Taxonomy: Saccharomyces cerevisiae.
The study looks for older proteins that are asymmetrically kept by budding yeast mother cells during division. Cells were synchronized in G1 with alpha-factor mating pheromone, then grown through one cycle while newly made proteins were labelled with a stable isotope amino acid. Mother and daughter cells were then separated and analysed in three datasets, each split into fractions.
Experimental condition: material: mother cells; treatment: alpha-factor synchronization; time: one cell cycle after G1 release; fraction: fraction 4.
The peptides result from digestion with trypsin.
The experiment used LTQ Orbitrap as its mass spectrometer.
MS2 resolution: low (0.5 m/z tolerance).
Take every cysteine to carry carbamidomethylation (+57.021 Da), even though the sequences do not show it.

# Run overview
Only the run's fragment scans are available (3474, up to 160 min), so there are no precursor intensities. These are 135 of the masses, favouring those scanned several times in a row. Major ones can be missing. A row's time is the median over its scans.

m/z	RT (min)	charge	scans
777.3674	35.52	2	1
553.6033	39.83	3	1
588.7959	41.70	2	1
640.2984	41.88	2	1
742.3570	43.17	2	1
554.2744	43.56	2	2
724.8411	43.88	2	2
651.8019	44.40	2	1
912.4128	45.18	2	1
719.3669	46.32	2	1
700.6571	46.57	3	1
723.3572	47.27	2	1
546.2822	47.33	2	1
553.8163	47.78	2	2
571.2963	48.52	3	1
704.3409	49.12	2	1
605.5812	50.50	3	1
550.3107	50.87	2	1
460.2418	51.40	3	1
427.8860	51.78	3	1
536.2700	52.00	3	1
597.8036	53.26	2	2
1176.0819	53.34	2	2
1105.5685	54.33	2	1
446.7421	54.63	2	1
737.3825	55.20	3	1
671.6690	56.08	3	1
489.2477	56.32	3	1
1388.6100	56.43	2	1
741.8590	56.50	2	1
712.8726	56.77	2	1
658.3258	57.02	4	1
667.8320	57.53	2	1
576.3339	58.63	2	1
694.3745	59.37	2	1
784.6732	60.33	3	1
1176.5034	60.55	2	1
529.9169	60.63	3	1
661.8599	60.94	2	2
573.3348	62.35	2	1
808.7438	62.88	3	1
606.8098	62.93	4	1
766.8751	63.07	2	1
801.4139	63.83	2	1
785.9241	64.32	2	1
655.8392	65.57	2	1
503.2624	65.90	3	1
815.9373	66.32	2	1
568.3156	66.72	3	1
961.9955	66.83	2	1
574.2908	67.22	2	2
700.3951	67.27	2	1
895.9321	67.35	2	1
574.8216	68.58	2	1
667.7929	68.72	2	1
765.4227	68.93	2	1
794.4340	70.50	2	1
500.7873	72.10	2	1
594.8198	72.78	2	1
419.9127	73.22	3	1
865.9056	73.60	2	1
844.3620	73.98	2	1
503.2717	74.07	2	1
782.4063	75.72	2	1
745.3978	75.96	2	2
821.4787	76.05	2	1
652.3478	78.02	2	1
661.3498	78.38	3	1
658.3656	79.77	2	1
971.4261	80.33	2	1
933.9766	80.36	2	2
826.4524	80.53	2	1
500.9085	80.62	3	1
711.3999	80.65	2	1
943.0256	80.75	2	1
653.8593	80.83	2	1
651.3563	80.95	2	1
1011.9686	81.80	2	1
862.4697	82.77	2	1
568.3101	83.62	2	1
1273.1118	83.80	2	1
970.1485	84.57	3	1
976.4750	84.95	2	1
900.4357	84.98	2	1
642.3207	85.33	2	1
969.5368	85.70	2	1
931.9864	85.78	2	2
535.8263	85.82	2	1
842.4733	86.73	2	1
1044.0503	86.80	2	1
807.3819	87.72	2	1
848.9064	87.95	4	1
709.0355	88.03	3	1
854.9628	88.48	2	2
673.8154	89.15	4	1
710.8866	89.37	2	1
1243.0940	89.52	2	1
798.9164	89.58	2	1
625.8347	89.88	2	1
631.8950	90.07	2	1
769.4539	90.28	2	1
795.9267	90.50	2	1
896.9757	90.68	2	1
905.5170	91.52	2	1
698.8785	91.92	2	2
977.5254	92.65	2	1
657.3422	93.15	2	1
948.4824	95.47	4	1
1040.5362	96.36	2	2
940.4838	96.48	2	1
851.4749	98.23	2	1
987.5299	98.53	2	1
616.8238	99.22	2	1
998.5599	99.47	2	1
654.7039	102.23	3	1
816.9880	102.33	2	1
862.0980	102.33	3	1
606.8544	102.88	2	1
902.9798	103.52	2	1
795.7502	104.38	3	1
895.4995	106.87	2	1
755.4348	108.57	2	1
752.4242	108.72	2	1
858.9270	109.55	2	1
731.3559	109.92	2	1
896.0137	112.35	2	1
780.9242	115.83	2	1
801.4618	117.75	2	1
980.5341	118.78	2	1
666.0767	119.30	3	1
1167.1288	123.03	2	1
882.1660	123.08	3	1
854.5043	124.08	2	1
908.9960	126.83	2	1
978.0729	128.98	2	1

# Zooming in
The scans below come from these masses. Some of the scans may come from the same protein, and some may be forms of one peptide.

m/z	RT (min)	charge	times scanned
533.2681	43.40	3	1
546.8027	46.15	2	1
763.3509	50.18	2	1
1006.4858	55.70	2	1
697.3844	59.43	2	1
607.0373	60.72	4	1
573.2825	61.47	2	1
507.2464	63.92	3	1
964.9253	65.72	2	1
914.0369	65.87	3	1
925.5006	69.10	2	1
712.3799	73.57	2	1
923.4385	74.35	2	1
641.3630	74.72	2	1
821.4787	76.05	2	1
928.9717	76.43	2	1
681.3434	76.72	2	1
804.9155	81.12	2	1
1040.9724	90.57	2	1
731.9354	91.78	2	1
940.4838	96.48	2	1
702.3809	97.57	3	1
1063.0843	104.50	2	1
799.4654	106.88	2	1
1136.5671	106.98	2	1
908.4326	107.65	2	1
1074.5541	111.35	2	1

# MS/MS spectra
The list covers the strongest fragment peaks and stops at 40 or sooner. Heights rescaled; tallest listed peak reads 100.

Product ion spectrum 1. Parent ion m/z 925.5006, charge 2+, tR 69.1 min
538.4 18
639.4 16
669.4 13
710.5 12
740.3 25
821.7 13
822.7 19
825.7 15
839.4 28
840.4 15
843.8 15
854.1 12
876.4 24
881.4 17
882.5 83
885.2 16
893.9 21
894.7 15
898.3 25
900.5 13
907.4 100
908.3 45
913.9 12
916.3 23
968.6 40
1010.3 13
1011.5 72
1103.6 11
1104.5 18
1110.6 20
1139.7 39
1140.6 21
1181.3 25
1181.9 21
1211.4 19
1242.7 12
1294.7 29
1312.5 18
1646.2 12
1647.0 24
Marked peaks:
882.5 y9+
1011.5 y10+
968.6 b9+
1294.7 y13+
839.4 b8+
740.3 b7+
1110.6 y11+
1312.5 b13+
538.4 y5+
639.4 y6+
825.7 y8+
840.4 b8+ iso1
821.7 b8-H2O+
669.4 b6+
710.5 y7+
Leading candidate: VVQTQIAVEGDATTNLGK(+6)
Certainty: 0.99
From: Acetolactate synthase catalytic subunit, mitochondrial (ILV2, P07342)

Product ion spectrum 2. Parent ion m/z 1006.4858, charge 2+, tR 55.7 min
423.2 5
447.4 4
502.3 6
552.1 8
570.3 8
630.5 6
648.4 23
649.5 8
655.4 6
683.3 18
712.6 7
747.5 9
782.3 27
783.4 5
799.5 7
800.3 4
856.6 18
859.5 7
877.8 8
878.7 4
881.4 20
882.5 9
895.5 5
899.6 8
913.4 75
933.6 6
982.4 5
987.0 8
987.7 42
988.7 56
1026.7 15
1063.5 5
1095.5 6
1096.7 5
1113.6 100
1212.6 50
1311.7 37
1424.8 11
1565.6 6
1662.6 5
Marked peaks:
1113.6 y12+
913.4 y10+
1212.6 y13+
1311.7 y14+
782.3 b7-H2O+ or y8-NH3+
881.4 b8-H2O+
683.3 b6-H2O+
856.6 y9+
1026.7 y11+
1424.8 y15+
570.3 b5-H2O+
899.6 b8+
799.5 y8+
655.4 y6+
1095.5 y12-H2O+
895.5 y10-H2O+
447.4 y4+
Leading candidate: EQNSEIVVSIGGGSAHDNAK
Certainty: 0.99
From: Alcohol dehydrogenase 4 (ADH4, P10127)

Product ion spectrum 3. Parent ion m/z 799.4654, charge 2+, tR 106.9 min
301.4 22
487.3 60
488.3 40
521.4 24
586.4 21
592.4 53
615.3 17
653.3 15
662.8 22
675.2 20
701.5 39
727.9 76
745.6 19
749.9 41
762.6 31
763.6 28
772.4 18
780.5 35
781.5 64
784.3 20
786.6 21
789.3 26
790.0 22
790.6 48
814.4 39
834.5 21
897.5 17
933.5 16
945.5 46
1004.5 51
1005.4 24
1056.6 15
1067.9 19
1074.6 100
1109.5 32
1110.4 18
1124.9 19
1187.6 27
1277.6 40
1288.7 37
Marked peaks:
1074.6 y9+
790.6 prec-H2O++
945.5 y8+
749.9 y13++
701.5 y6+
814.4 y7+
1288.7 y11+
1187.6 y10+
586.4 y5+
784.3 b7+
897.5 b8+
1056.6 y9-H2O+
653.3 b6+
Leading candidate: VPLTIEMLDINVLK
Certainty: 0.99
From: Serine/threonine protein kinase KIN1 (KIN1, P13185)

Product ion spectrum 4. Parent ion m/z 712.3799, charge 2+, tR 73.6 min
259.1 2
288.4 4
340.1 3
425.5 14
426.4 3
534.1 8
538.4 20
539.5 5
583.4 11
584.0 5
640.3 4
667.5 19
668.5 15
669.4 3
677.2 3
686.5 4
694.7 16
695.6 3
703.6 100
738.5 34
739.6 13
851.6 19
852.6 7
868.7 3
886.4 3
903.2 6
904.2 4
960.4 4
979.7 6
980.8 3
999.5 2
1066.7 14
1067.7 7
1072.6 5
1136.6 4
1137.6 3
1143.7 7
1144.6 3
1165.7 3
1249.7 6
Marked peaks:
703.6 prec-H2O++
738.5 y6+
538.4 y4+
667.5 y5+
851.6 y7+
425.5 y3+
1066.7 y9+
739.6 y6+ iso1
583.4 y10++
1067.7 y9+ iso1
852.6 y7+ iso1
1249.7 b11+
979.7 y8+
539.5 y4+ iso1
1136.6 b10+
288.4 y2+
686.5 b6+
340.1 b3-H2O+
980.8 y8+ iso1
1165.7 y10+
1137.6 b10+ iso1
886.4 b8+
259.1 b2+
999.5 b9+
Leading candidate: EEVSQLAELHLR
Certainty: 0.99
From: U3 small nucleolar RNA-associated protein 10 (UTP10, P42945)

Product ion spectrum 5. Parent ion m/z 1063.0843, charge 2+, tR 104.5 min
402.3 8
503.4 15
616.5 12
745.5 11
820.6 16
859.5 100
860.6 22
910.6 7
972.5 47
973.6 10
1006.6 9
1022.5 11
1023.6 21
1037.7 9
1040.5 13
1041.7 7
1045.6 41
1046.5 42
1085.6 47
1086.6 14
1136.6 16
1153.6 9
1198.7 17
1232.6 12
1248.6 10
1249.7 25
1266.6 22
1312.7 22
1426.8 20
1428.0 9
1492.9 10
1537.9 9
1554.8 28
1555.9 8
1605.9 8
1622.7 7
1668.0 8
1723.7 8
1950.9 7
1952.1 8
Marked peaks:
859.5 y7+
972.5 y8+
1085.6 y9+
1554.8 y13+
1249.7 b11-NH3+
1266.6 b11+
1312.7 y11+
860.6 y7+ iso1
1023.6 b9-NH3+
1426.8 y12+
1198.7 y10+
1136.6 b10-NH3+
503.4 y4+
1086.6 y9+ iso1
1040.5 b9+
616.5 y5+
745.5 y6+
1022.5 b9-H2O+
1248.6 b11-H2O+
1492.9 b13-NH3+
973.6 y8+ iso1
1153.6 b10+
1006.6 y17++
1537.9 y13-NH3+
1555.9 y13+ iso1
1723.7 b15+
1668.0 y14+
402.3 y3+
1952.1 b17+ iso1
1605.9 b14-NH3+
1041.7 b9+ iso1
1950.9 b17+
1622.7 b14+
910.6 b8-NH3+
Leading candidate: LTNEIQNNLLINELTNLR
Certainty: 0.99
From: Chromatin modification-related protein EAF5 (EAF5, P39995)

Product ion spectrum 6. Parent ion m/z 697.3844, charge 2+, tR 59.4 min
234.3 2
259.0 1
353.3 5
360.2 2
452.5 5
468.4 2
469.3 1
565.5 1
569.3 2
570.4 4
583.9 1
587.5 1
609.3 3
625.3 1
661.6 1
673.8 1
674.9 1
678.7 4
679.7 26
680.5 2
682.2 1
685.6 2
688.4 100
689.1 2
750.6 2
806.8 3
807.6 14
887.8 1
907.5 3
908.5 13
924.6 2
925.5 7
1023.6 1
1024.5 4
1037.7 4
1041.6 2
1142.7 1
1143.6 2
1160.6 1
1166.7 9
Marked peaks:
688.4 prec-H2O++
679.7 y6+
807.6 y8+
908.5 y9+
1166.7 y11+
925.5 b9-NH3+
353.3 y3+
452.5 y4+
1037.7 y10+
1024.5 b10-NH3+
570.4 b5-NH3+
468.4 b4-H2O+
750.6 y7+
1041.6 b10+
569.3 b5-H2O+
Leading candidate: QVEETGANIVLSK(+6)
Certainty: 0.99
From: T-complex protein 1 subunit eta (CCT7, P42943)

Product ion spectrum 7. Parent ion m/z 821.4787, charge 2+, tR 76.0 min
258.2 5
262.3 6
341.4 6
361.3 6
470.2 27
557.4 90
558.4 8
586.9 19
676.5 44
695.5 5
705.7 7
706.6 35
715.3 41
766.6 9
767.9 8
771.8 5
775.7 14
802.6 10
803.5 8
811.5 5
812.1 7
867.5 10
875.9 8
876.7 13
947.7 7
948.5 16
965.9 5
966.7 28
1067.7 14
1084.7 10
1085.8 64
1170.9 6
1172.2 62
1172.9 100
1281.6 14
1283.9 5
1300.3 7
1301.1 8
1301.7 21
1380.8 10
Marked peaks:
1172.9 y11+
676.5 y6+
715.3 y13++
706.6 y13-H2O++
966.7 b9+
470.2 b4+
1301.7 y12+
586.9 y11++
948.5 b9-H2O+
775.7 y7+
876.7 y8+
867.5 b8+
766.6 b7+
947.7 y9+
341.4 b3+
695.5 b6+
1283.9 y12-H2O+
Leading candidate: VIQEPQATVLPVVDK(+6)
Certainty: 0.99
From: Ubiquitin carboxyl-terminal hydrolase 3 (UBP3, Q01477)

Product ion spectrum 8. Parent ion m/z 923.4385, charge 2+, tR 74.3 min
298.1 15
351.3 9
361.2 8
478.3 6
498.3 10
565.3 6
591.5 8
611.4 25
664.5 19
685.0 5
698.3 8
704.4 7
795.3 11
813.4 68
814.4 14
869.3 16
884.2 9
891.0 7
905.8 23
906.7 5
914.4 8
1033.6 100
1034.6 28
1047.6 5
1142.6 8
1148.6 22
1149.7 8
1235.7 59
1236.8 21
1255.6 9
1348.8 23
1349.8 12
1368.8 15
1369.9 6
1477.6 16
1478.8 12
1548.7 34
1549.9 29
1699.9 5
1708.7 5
Marked peaks:
1033.6 y9+
813.4 b7+
1235.7 y11+
1548.7 y14+
1034.6 y9+ iso1
611.4 b5+
1348.8 y12+
1148.6 y10+
1236.8 y11+ iso1
1477.6 y13+
1368.8 b12+
298.1 b2+
814.4 b7+ iso1
1349.8 y12+ iso1
1478.8 y13+ iso1
795.3 b7-H2O+
498.3 b4+
1255.6 b11+
351.3 b3-H2O+
1149.7 y10+ iso1
698.3 b6+
1142.6 b10+
914.4 prec-H2O++
591.5 y5+
704.4 y6+
1369.9 b12+ iso1
478.3 y4+
685.0 b12++
1699.9 b15+
1708.7 y15+
Leading candidate: HCAEISDPTMLLTTEK
Certainty: 0.99
From: Sideroflexin FSF1 (FSF1, Q12029)

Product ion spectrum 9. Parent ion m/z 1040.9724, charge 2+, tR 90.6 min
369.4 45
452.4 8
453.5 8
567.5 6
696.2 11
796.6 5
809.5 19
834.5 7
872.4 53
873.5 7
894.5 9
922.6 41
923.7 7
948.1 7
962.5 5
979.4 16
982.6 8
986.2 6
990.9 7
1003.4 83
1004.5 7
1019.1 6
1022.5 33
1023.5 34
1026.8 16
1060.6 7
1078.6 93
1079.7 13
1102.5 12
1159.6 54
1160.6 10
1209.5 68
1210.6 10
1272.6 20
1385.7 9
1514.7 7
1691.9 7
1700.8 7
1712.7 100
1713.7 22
Marked peaks:
1712.7 b15+
1078.6 b10+
1003.4 y8+
1209.5 b11+
1159.6 y10+
872.4 y7+
369.4 y3+
922.6 b8+
1713.7 b15+ iso1
1272.6 y11+
809.5 b7+
979.4 b9+
1079.7 b10+ iso1
1102.5 y9+
696.2 b6+
1210.6 b11+ iso1
1160.6 y10+ iso1
894.5 a8+
1385.7 y12+
1060.6 b10-H2O+
948.1 y16++
1700.8 y14+
1004.5 y8+ iso1
923.7 b8+ iso1
1514.7 y13+
873.5 y7+ iso1
962.5 b9-NH3+
Leading candidate: GEGHWEILGVMPCMDPPR
Certainty: 0.99
From: Plasma membrane ATPase 1 (PMA1, P05030) (or a close relative)

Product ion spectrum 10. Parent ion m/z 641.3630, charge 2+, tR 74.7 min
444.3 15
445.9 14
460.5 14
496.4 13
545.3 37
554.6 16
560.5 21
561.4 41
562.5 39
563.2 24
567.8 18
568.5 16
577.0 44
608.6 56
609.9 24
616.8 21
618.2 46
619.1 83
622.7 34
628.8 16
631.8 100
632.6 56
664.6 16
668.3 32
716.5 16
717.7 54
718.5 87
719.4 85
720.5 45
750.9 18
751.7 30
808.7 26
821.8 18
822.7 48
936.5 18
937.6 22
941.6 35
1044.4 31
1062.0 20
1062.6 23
Marked peaks: no ion series assigned
Leading candidate: unidentified

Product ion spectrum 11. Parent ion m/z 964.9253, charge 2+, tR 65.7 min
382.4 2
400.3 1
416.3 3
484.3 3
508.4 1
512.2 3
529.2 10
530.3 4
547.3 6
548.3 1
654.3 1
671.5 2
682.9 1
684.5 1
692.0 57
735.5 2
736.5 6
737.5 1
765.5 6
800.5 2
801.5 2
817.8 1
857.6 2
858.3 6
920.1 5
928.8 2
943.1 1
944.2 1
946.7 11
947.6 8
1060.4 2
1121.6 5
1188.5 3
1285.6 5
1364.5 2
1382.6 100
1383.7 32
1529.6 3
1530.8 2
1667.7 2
Marked peaks:
1382.6 y13+
692.0 y13++
1383.7 y13+ iso1
529.2 b5-H2O+
765.5 y14++
547.3 b5+
1285.6 y12+
1529.6 y14+
1188.5 y11+
416.3 y4-H2O+
1060.4 y9+
1364.5 y13-H2O+
1530.8 y14+ iso1
1667.7 b16+
400.3 b4+
548.3 b5+ iso1
Leading candidate: TINAFPPGACSEYSGDSR
Certainty: 0.99
From: Probable alpha-1,6-mannosyltransferase MNN10 (MNN10, P50108)

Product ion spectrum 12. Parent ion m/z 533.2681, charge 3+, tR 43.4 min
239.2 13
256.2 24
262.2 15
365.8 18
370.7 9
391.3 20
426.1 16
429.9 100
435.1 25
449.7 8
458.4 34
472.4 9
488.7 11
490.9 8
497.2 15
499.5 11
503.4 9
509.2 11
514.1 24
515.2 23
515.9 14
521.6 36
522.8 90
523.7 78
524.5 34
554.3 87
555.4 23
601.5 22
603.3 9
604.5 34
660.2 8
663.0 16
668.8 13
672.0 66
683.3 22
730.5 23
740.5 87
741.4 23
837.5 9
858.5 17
Marked peaks:
604.5 b12++
601.5 y5+
391.3 y3+
262.2 y2+
499.5 b10++
Leading candidate: (ac)-MASSVPGPIDLPESR
Certainty: 0.70
From: Sideroflexin FSF1 (FSF1, Q12029), if the peptide is right

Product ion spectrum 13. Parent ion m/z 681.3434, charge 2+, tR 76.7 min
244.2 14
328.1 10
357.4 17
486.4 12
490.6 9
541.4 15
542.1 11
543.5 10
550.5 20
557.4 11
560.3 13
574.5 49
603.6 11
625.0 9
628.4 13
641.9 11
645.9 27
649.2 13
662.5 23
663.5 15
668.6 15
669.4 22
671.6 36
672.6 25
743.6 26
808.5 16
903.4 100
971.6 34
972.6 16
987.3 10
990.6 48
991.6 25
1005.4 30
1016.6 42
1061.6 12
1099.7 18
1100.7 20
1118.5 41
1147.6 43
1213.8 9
Marked peaks:
903.4 y8+
574.5 y10++
1147.6 y10+
1016.6 y9+
1118.5 b10+
1005.4 b9+
743.6 y7+
357.4 y3+
244.2 y2+
628.4 y6+
486.4 y4+
557.4 y5+
328.1 b3-H2O+
625.0 y11++
Leading candidate: ITMLCDAAELPK
Certainty: 0.99
From: Transcription initiation factor IIB (SUA7, P29055)

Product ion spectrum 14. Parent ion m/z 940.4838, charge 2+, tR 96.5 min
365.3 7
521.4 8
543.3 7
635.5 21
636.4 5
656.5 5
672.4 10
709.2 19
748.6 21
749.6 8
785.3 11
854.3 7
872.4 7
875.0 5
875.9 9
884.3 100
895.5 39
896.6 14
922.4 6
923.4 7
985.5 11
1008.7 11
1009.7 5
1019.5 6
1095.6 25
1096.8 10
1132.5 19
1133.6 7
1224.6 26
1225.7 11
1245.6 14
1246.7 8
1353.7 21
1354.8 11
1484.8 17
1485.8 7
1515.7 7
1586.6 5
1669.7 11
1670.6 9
Marked peaks:
884.3 y17++
895.5 y8+
1224.6 y11+
1095.6 y10+
1353.7 y12+
748.6 y7+
635.5 y6+
1132.5 b11+
1484.8 y13+
896.6 y8+ iso1
1245.6 b12+
785.3 b8+
1354.8 y12+ iso1
1225.7 y11+ iso1
985.5 b10+
1669.7 y16+
1008.7 y9+
1096.8 y10+ iso1
1670.6 y16+ iso1
749.6 y7+ iso1
1246.7 b12+ iso1
521.4 y5+
872.4 b9+
365.3 y3+
1133.6 b11+ iso1
1515.7 b15+
854.3 b9-H2O+
1485.8 y13+ iso1
656.5 b7+
875.0 y17-H2O++
636.4 y6+ iso1
1586.6 b16+
1009.7 y9+ iso1
Leading candidate: IPGGAMEESLFINGVAFK
Certainty: 0.99
From: T-complex protein 1 subunit eta (CCT7, P42943)

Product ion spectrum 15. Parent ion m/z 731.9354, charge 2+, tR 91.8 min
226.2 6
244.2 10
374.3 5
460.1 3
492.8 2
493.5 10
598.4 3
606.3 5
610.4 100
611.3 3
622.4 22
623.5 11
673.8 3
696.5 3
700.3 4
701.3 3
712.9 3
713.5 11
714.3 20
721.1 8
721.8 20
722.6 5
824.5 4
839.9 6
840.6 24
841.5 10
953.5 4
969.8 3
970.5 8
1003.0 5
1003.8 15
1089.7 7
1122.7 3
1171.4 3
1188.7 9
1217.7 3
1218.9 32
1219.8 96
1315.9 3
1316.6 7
Marked peaks: no ion series assigned
Leading candidate: no confident match

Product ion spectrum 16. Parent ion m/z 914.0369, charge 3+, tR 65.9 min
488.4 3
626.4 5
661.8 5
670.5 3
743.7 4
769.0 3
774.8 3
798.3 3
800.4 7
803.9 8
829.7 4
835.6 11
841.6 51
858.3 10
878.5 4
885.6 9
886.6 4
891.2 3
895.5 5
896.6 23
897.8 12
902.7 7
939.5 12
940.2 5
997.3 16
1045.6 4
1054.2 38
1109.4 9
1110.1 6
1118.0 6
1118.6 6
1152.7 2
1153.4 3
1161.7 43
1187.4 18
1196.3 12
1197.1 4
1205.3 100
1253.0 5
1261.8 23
Marked peaks:
1205.3 y21++
841.6 y22+++
1161.7 y20++
1054.2 y18++
1261.8 y22++
997.3 y17++
1196.3 y21-H2O++ or y21-NH3++
939.5 y16++
858.3 y15++
1109.4 y19-NH3++ or y19-H2O++
803.9 y21+++
800.4 y14++
1118.0 y19++
661.8 y12++
626.4 y11++
743.7 y13++
774.8 y20+++
Leading candidate: SMISSQNDYDNYANTNHDGGYSMR
Certainty: 0.99
From: Cell division control protein 7 (CDC7, P06243)

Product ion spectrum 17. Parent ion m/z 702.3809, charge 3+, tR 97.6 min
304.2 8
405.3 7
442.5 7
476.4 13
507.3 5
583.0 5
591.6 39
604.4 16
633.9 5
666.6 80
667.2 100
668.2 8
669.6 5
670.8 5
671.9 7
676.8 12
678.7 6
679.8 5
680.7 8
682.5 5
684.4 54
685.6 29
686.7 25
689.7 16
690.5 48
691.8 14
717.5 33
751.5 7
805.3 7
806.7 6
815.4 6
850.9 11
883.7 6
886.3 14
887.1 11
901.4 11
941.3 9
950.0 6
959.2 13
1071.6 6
Marked peaks: no ion series assigned
Leading candidate: not identified

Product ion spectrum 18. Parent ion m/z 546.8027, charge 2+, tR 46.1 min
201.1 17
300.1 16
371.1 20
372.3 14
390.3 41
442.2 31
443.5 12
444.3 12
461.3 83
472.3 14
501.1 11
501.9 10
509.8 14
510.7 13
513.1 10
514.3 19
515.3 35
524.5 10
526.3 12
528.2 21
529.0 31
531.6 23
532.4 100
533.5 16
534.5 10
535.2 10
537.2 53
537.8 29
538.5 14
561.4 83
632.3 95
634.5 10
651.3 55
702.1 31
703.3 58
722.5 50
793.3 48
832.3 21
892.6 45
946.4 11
Marked peaks:
651.3 y6+
722.5 y7+
793.3 y8+
892.6 y9+
442.2 b5+
537.8 prec-H2O++
371.1 b4+
201.1 b2+
300.1 b3+
Leading candidate: AEVAALAAENK(+6)
Certainty: 0.99
From: ATP-dependent 6-phosphofructokinase subunit alpha (PFK1, P16861)

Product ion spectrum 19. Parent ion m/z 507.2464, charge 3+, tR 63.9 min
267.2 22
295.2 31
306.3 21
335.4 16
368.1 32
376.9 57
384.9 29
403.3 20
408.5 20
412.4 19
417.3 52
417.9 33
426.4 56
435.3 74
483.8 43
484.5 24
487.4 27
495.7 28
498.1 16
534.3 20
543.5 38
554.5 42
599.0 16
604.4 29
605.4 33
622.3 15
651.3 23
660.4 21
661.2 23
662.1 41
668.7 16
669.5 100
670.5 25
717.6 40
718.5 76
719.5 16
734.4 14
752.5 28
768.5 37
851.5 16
Marked peaks:
669.5 y5+
435.3 y7++
376.9 b7++
426.4 b8++
417.3 b8-H2O++
483.8 b9++
554.5 y4+
768.5 y6+
384.9 y6++
752.5 b7+
651.3 b6+
534.3 b5-H2O+
851.5 b8+
335.4 y5++
734.4 b7-H2O+
Leading candidate: DNAHNVTVDLEMR(+6)
Certainty: 0.99
From: Nucleosome assembly protein (NAP1, P25293)

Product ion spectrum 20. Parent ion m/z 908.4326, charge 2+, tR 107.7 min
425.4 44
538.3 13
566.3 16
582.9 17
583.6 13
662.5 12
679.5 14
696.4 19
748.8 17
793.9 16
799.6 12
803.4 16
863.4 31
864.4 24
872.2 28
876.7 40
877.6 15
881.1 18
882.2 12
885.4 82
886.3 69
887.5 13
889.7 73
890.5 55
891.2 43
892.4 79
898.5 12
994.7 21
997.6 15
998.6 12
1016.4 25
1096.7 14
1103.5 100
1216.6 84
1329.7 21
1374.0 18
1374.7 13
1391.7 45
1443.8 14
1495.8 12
Marked peaks:
1103.5 y9+
1216.6 y10+
1391.7 b13+
425.4 y3+
1016.4 y8+
1329.7 y11+
696.4 b7-NH3+
1443.8 y12+
538.3 y4+
898.5 b9-NH3+
Leading candidate: NSGNNLLSDYEAIFMK
Certainty: 0.90
From: Late endosome and vacuole interface protein 11 (ENV11, P53246)

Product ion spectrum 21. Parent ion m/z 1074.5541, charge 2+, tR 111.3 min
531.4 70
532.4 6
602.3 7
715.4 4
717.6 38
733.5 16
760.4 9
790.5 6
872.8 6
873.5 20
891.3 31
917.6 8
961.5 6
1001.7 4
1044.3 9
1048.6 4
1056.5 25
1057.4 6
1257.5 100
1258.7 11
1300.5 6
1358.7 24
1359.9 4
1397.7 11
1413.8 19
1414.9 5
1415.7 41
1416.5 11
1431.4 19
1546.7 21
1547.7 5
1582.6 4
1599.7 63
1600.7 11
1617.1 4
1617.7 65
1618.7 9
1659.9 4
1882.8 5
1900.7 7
Marked peaks:
1257.5 y11+
531.4 y5+
1617.7 b14+
1599.7 b14-H2O+
1415.7 y13+
717.6 y6+
891.3 b8+
1358.7 y12+
1546.7 y14+
873.5 b8-H2O+
1431.4 b13+
1413.8 b13-H2O+
733.5 b6+
1258.7 y11+ iso1
1397.7 y13-H2O+
1416.5 y13+ iso1
1618.7 b14+ iso1
917.6 y8+
602.3 b5+
1900.7 b17+
961.5 y17++
1300.5 b12-H2O+
532.4 y5+ iso1
790.5 b7+
1547.7 y14+ iso1
1414.9 b13-H2O+ iso1
1882.8 b17-H2O+
1659.9 y15+
715.4 b6-H2O+
1359.9 y12+ iso1
Leading candidate: LIFDIMGTPNESLWPSVTK
Certainty: 0.99
From: Cyclin-dependent protein kinase PHO85 (PHO85, P17157)

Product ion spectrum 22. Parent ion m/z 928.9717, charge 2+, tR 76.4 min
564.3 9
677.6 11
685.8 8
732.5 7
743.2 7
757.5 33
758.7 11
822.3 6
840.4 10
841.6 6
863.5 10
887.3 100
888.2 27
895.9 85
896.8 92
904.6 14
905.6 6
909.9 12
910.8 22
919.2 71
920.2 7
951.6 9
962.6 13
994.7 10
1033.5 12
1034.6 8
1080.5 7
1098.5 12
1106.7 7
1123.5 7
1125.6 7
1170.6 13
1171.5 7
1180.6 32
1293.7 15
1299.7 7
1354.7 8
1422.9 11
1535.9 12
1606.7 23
Marked peaks:
1180.6 y10+
1606.7 y14+
1293.7 y11+
962.6 b9+
1535.9 y13+
677.6 b6+
1422.9 y12+
994.7 y8+
863.5 b8+
564.3 b5+
1354.7 b12+
732.5 y6+
1125.6 b10+
1106.7 y9-NH3+
1123.5 y9+
Leading candidate: HLALEIGEVYNDQVEK
Certainty: 0.99
From: 26S proteasome regulatory subunit RPN1 (RPN1, P38764)

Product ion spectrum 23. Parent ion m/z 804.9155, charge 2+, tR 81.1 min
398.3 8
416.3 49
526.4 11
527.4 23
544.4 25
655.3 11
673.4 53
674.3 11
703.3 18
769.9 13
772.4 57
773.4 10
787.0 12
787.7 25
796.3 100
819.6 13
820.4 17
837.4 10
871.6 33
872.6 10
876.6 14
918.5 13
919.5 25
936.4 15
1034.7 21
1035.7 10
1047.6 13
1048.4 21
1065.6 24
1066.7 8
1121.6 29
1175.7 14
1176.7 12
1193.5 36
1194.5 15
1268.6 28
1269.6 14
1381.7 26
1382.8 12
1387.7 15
Marked peaks:
796.3 prec-H2O++
772.4 y7+
673.4 y6+
416.3 y4+
1193.5 b10+
871.6 y8+
1121.6 y10+
1268.6 y11+
1381.7 y12+
919.5 b8-NH3+
544.4 y5+
1065.6 b9+
1034.7 y9+
820.4 b7-NH3+
1194.5 b10+ iso1
1387.7 b12-H2O+
936.4 b8+
1269.6 y11+ iso1
1175.7 b10-H2O+
819.6 b7-H2O+
1047.6 b9-H2O+
918.5 b8-H2O+
1382.8 y12+ iso1
1176.7 b10-H2O+ iso1
655.3 y6-H2O+
674.3 y6+ iso1
526.4 y5-H2O+
773.4 y7+ iso1
837.4 b7+
1035.7 y9+ iso1
872.6 y8+ iso1
398.3 y4-H2O+
1066.7 b9+ iso1
Leading candidate: QVIFSYVVEQPDGK
Certainty: 0.99
From: Glycylpeptide N-tetradecanoyltransferase (NMT1, P14743)

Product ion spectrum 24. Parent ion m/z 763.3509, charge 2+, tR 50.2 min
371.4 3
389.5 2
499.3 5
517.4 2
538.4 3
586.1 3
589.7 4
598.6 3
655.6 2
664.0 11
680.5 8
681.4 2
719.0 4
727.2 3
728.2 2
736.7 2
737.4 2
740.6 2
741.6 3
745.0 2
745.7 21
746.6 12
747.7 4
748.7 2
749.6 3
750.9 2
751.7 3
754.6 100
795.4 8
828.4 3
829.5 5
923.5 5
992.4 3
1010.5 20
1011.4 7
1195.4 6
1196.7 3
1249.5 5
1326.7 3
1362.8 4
Marked peaks:
754.6 prec-H2O++
1010.5 y8+
664.0 y11++
680.5 y5+
795.4 y6+
1011.4 y8+ iso1
1249.5 b11-NH3+
923.5 y7+
828.4 b8-H2O+
1326.7 y11+
517.4 y4+
681.4 y5+ iso1
Leading candidate: QAMGQSQDYQELK
Certainty: 0.99
From: Nuclear protein localization protein 4 (NPL4, P33755)

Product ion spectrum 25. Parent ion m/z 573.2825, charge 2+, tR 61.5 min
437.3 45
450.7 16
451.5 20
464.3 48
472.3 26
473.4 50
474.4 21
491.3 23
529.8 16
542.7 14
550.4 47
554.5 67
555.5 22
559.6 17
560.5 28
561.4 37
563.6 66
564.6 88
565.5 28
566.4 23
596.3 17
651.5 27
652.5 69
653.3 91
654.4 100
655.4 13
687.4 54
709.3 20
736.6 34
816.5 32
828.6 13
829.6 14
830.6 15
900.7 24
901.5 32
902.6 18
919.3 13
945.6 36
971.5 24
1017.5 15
Marked peaks:
564.6 prec-H2O++
687.4 y5+
473.4 y7++
550.4 y4+
437.3 y3+
945.6 y7+
816.5 y6+
971.5 b8+
709.3 b6+
596.3 b5+
529.8 y8++
Leading candidate: SLEEHIFDR
Certainty: 0.99
From: Probable alpha-1,6-mannosyltransferase MNN10 (MNN10, P50108)

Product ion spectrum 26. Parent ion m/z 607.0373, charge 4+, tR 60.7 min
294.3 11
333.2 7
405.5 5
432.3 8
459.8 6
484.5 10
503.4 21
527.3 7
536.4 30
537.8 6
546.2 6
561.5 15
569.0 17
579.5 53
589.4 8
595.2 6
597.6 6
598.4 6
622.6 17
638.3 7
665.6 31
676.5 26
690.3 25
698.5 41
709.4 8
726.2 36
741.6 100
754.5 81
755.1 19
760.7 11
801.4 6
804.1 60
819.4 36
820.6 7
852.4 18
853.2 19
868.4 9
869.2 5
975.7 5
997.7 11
Marked peaks:
741.6 b19+++
754.5 b13++
804.1 b14++
579.5 b15+++
698.5 b18+++
819.4 y7+
726.2 b12++
665.6 b17+++
676.5 b11++
690.3 y6+
503.4 b13+++
622.6 b5+ or b16+++
561.5 y5+
760.7 b20+++ or y20-H2O+++
997.7 b17++
484.5 b12+++
868.4 b15++
432.3 y4+
333.2 y3+
820.6 y7+ iso1
459.8 y8++
537.8 y10++
595.2 y11++
801.4 y7-H2O+
975.7 y9+
Leading candidate: KHNEIDHSEFNVGVEEEVEGK
Certainty: 0.99
From: rRNA-processing protein EBP2 (EBP2, P36049)

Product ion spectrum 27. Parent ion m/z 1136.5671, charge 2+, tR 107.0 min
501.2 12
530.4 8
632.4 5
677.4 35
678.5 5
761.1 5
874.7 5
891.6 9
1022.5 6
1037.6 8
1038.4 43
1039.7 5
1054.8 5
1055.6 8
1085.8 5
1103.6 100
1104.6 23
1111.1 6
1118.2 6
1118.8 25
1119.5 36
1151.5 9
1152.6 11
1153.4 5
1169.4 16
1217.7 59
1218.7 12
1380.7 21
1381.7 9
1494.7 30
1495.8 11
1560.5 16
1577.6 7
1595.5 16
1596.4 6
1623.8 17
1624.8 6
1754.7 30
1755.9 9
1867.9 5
Marked peaks:
1103.6 y10+
1217.7 y11+
1038.4 b8-NH3+
677.4 y6+
1754.7 y15+
1494.7 y13+
1104.6 y10+ iso1
1380.7 y12+
1623.8 y14+
1169.4 b9+
1218.7 y11+ iso1
501.2 b4-NH3+
1152.6 b9-NH3+
1495.8 y13+ iso1
891.6 y8+
1151.5 b9-H2O+
1755.9 y15+ iso1
1037.6 b8-H2O+
530.4 y5+
1055.6 b8+
1624.8 y14+ iso1
632.4 b5-NH3+
1867.9 y16+
678.5 y6+ iso1
1153.4 b9-NH3+ iso1
1085.8 y10-H2O+
Leading candidate: QYLIMENYNPDTIFNGIVK
Certainty: 0.99
From: Protein DOA1 (DOA1, P36037)

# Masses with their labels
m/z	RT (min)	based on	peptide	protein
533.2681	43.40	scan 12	(ac)-MASSVPGPIDLPESR (uncertain)	FSF1, if the peptide is right
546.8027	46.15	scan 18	AEVAALAAENK(+6)	PFK1
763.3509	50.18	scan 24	QAMGQSQDYQELK	NPL4
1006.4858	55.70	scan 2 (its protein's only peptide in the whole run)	EQNSEIVVSIGGGSAHDNAK	ADH4 (rests on one peptide)
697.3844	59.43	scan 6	QVEETGANIVLSK(+6)	CCT7
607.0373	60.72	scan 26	KHNEIDHSEFNVGVEEEVEGK	EBP2
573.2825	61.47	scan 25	SLEEHIFDR	MNN10
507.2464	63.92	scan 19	DNAHNVTVDLEMR(+6)	NAP1
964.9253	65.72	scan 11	TINAFPPGACSEYSGDSR	MNN10
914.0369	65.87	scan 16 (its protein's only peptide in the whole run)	SMISSQNDYDNYANTNHDGGYSMR	CDC7 (rests on one peptide)
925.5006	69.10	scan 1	VVQTQIAVEGDATTNLGK(+6)	ILV2
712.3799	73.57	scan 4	EEVSQLAELHLR	UTP10
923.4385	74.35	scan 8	HCAEISDPTMLLTTEK	FSF1
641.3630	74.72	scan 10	no label	-
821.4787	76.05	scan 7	VIQEPQATVLPVVDK(+6)	UBP3
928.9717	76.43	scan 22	HLALEIGEVYNDQVEK	RPN1
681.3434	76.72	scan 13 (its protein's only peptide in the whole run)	ITMLCDAAELPK	SUA7 (rests on one peptide)
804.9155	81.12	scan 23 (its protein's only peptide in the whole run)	QVIFSYVVEQPDGK	NMT1 (rests on one peptide)
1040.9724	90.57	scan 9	GEGHWEILGVMPCMDPPR	PMA1 (or a close relative)
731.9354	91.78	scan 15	no label	-
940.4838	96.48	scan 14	IPGGAMEESLFINGVAFK	CCT7
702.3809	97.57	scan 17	no label	-
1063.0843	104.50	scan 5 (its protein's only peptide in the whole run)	LTNEIQNNLLINELTNLR	EAF5 (rests on one peptide)
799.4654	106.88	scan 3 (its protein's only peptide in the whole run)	VPLTIEMLDINVLK	KIN1 (rests on one peptide)
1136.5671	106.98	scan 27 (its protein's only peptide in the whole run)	QYLIMENYNPDTIFNGIVK	DOA1 (rests on one peptide)
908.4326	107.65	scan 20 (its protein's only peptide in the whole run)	NSGNNLLSDYEAIFMK	ENV11 (rests on one peptide)
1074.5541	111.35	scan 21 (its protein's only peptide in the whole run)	LIFDIMGTPNESLWPSVTK	PHO85 (rests on one peptide)

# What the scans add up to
- Scans 6 and 14: 2 peptides of T-complex protein 1 subunit eta (CCT7, P42943). These scans cover residues 204-221 and 284-296 of its 550 residues.
- Scans 11 and 25: 2 peptides of Probable alpha-1,6-mannosyltransferase MNN10 (MNN10, P50108). These scans cover residues 217-225 and 328-345 of its 393 residues.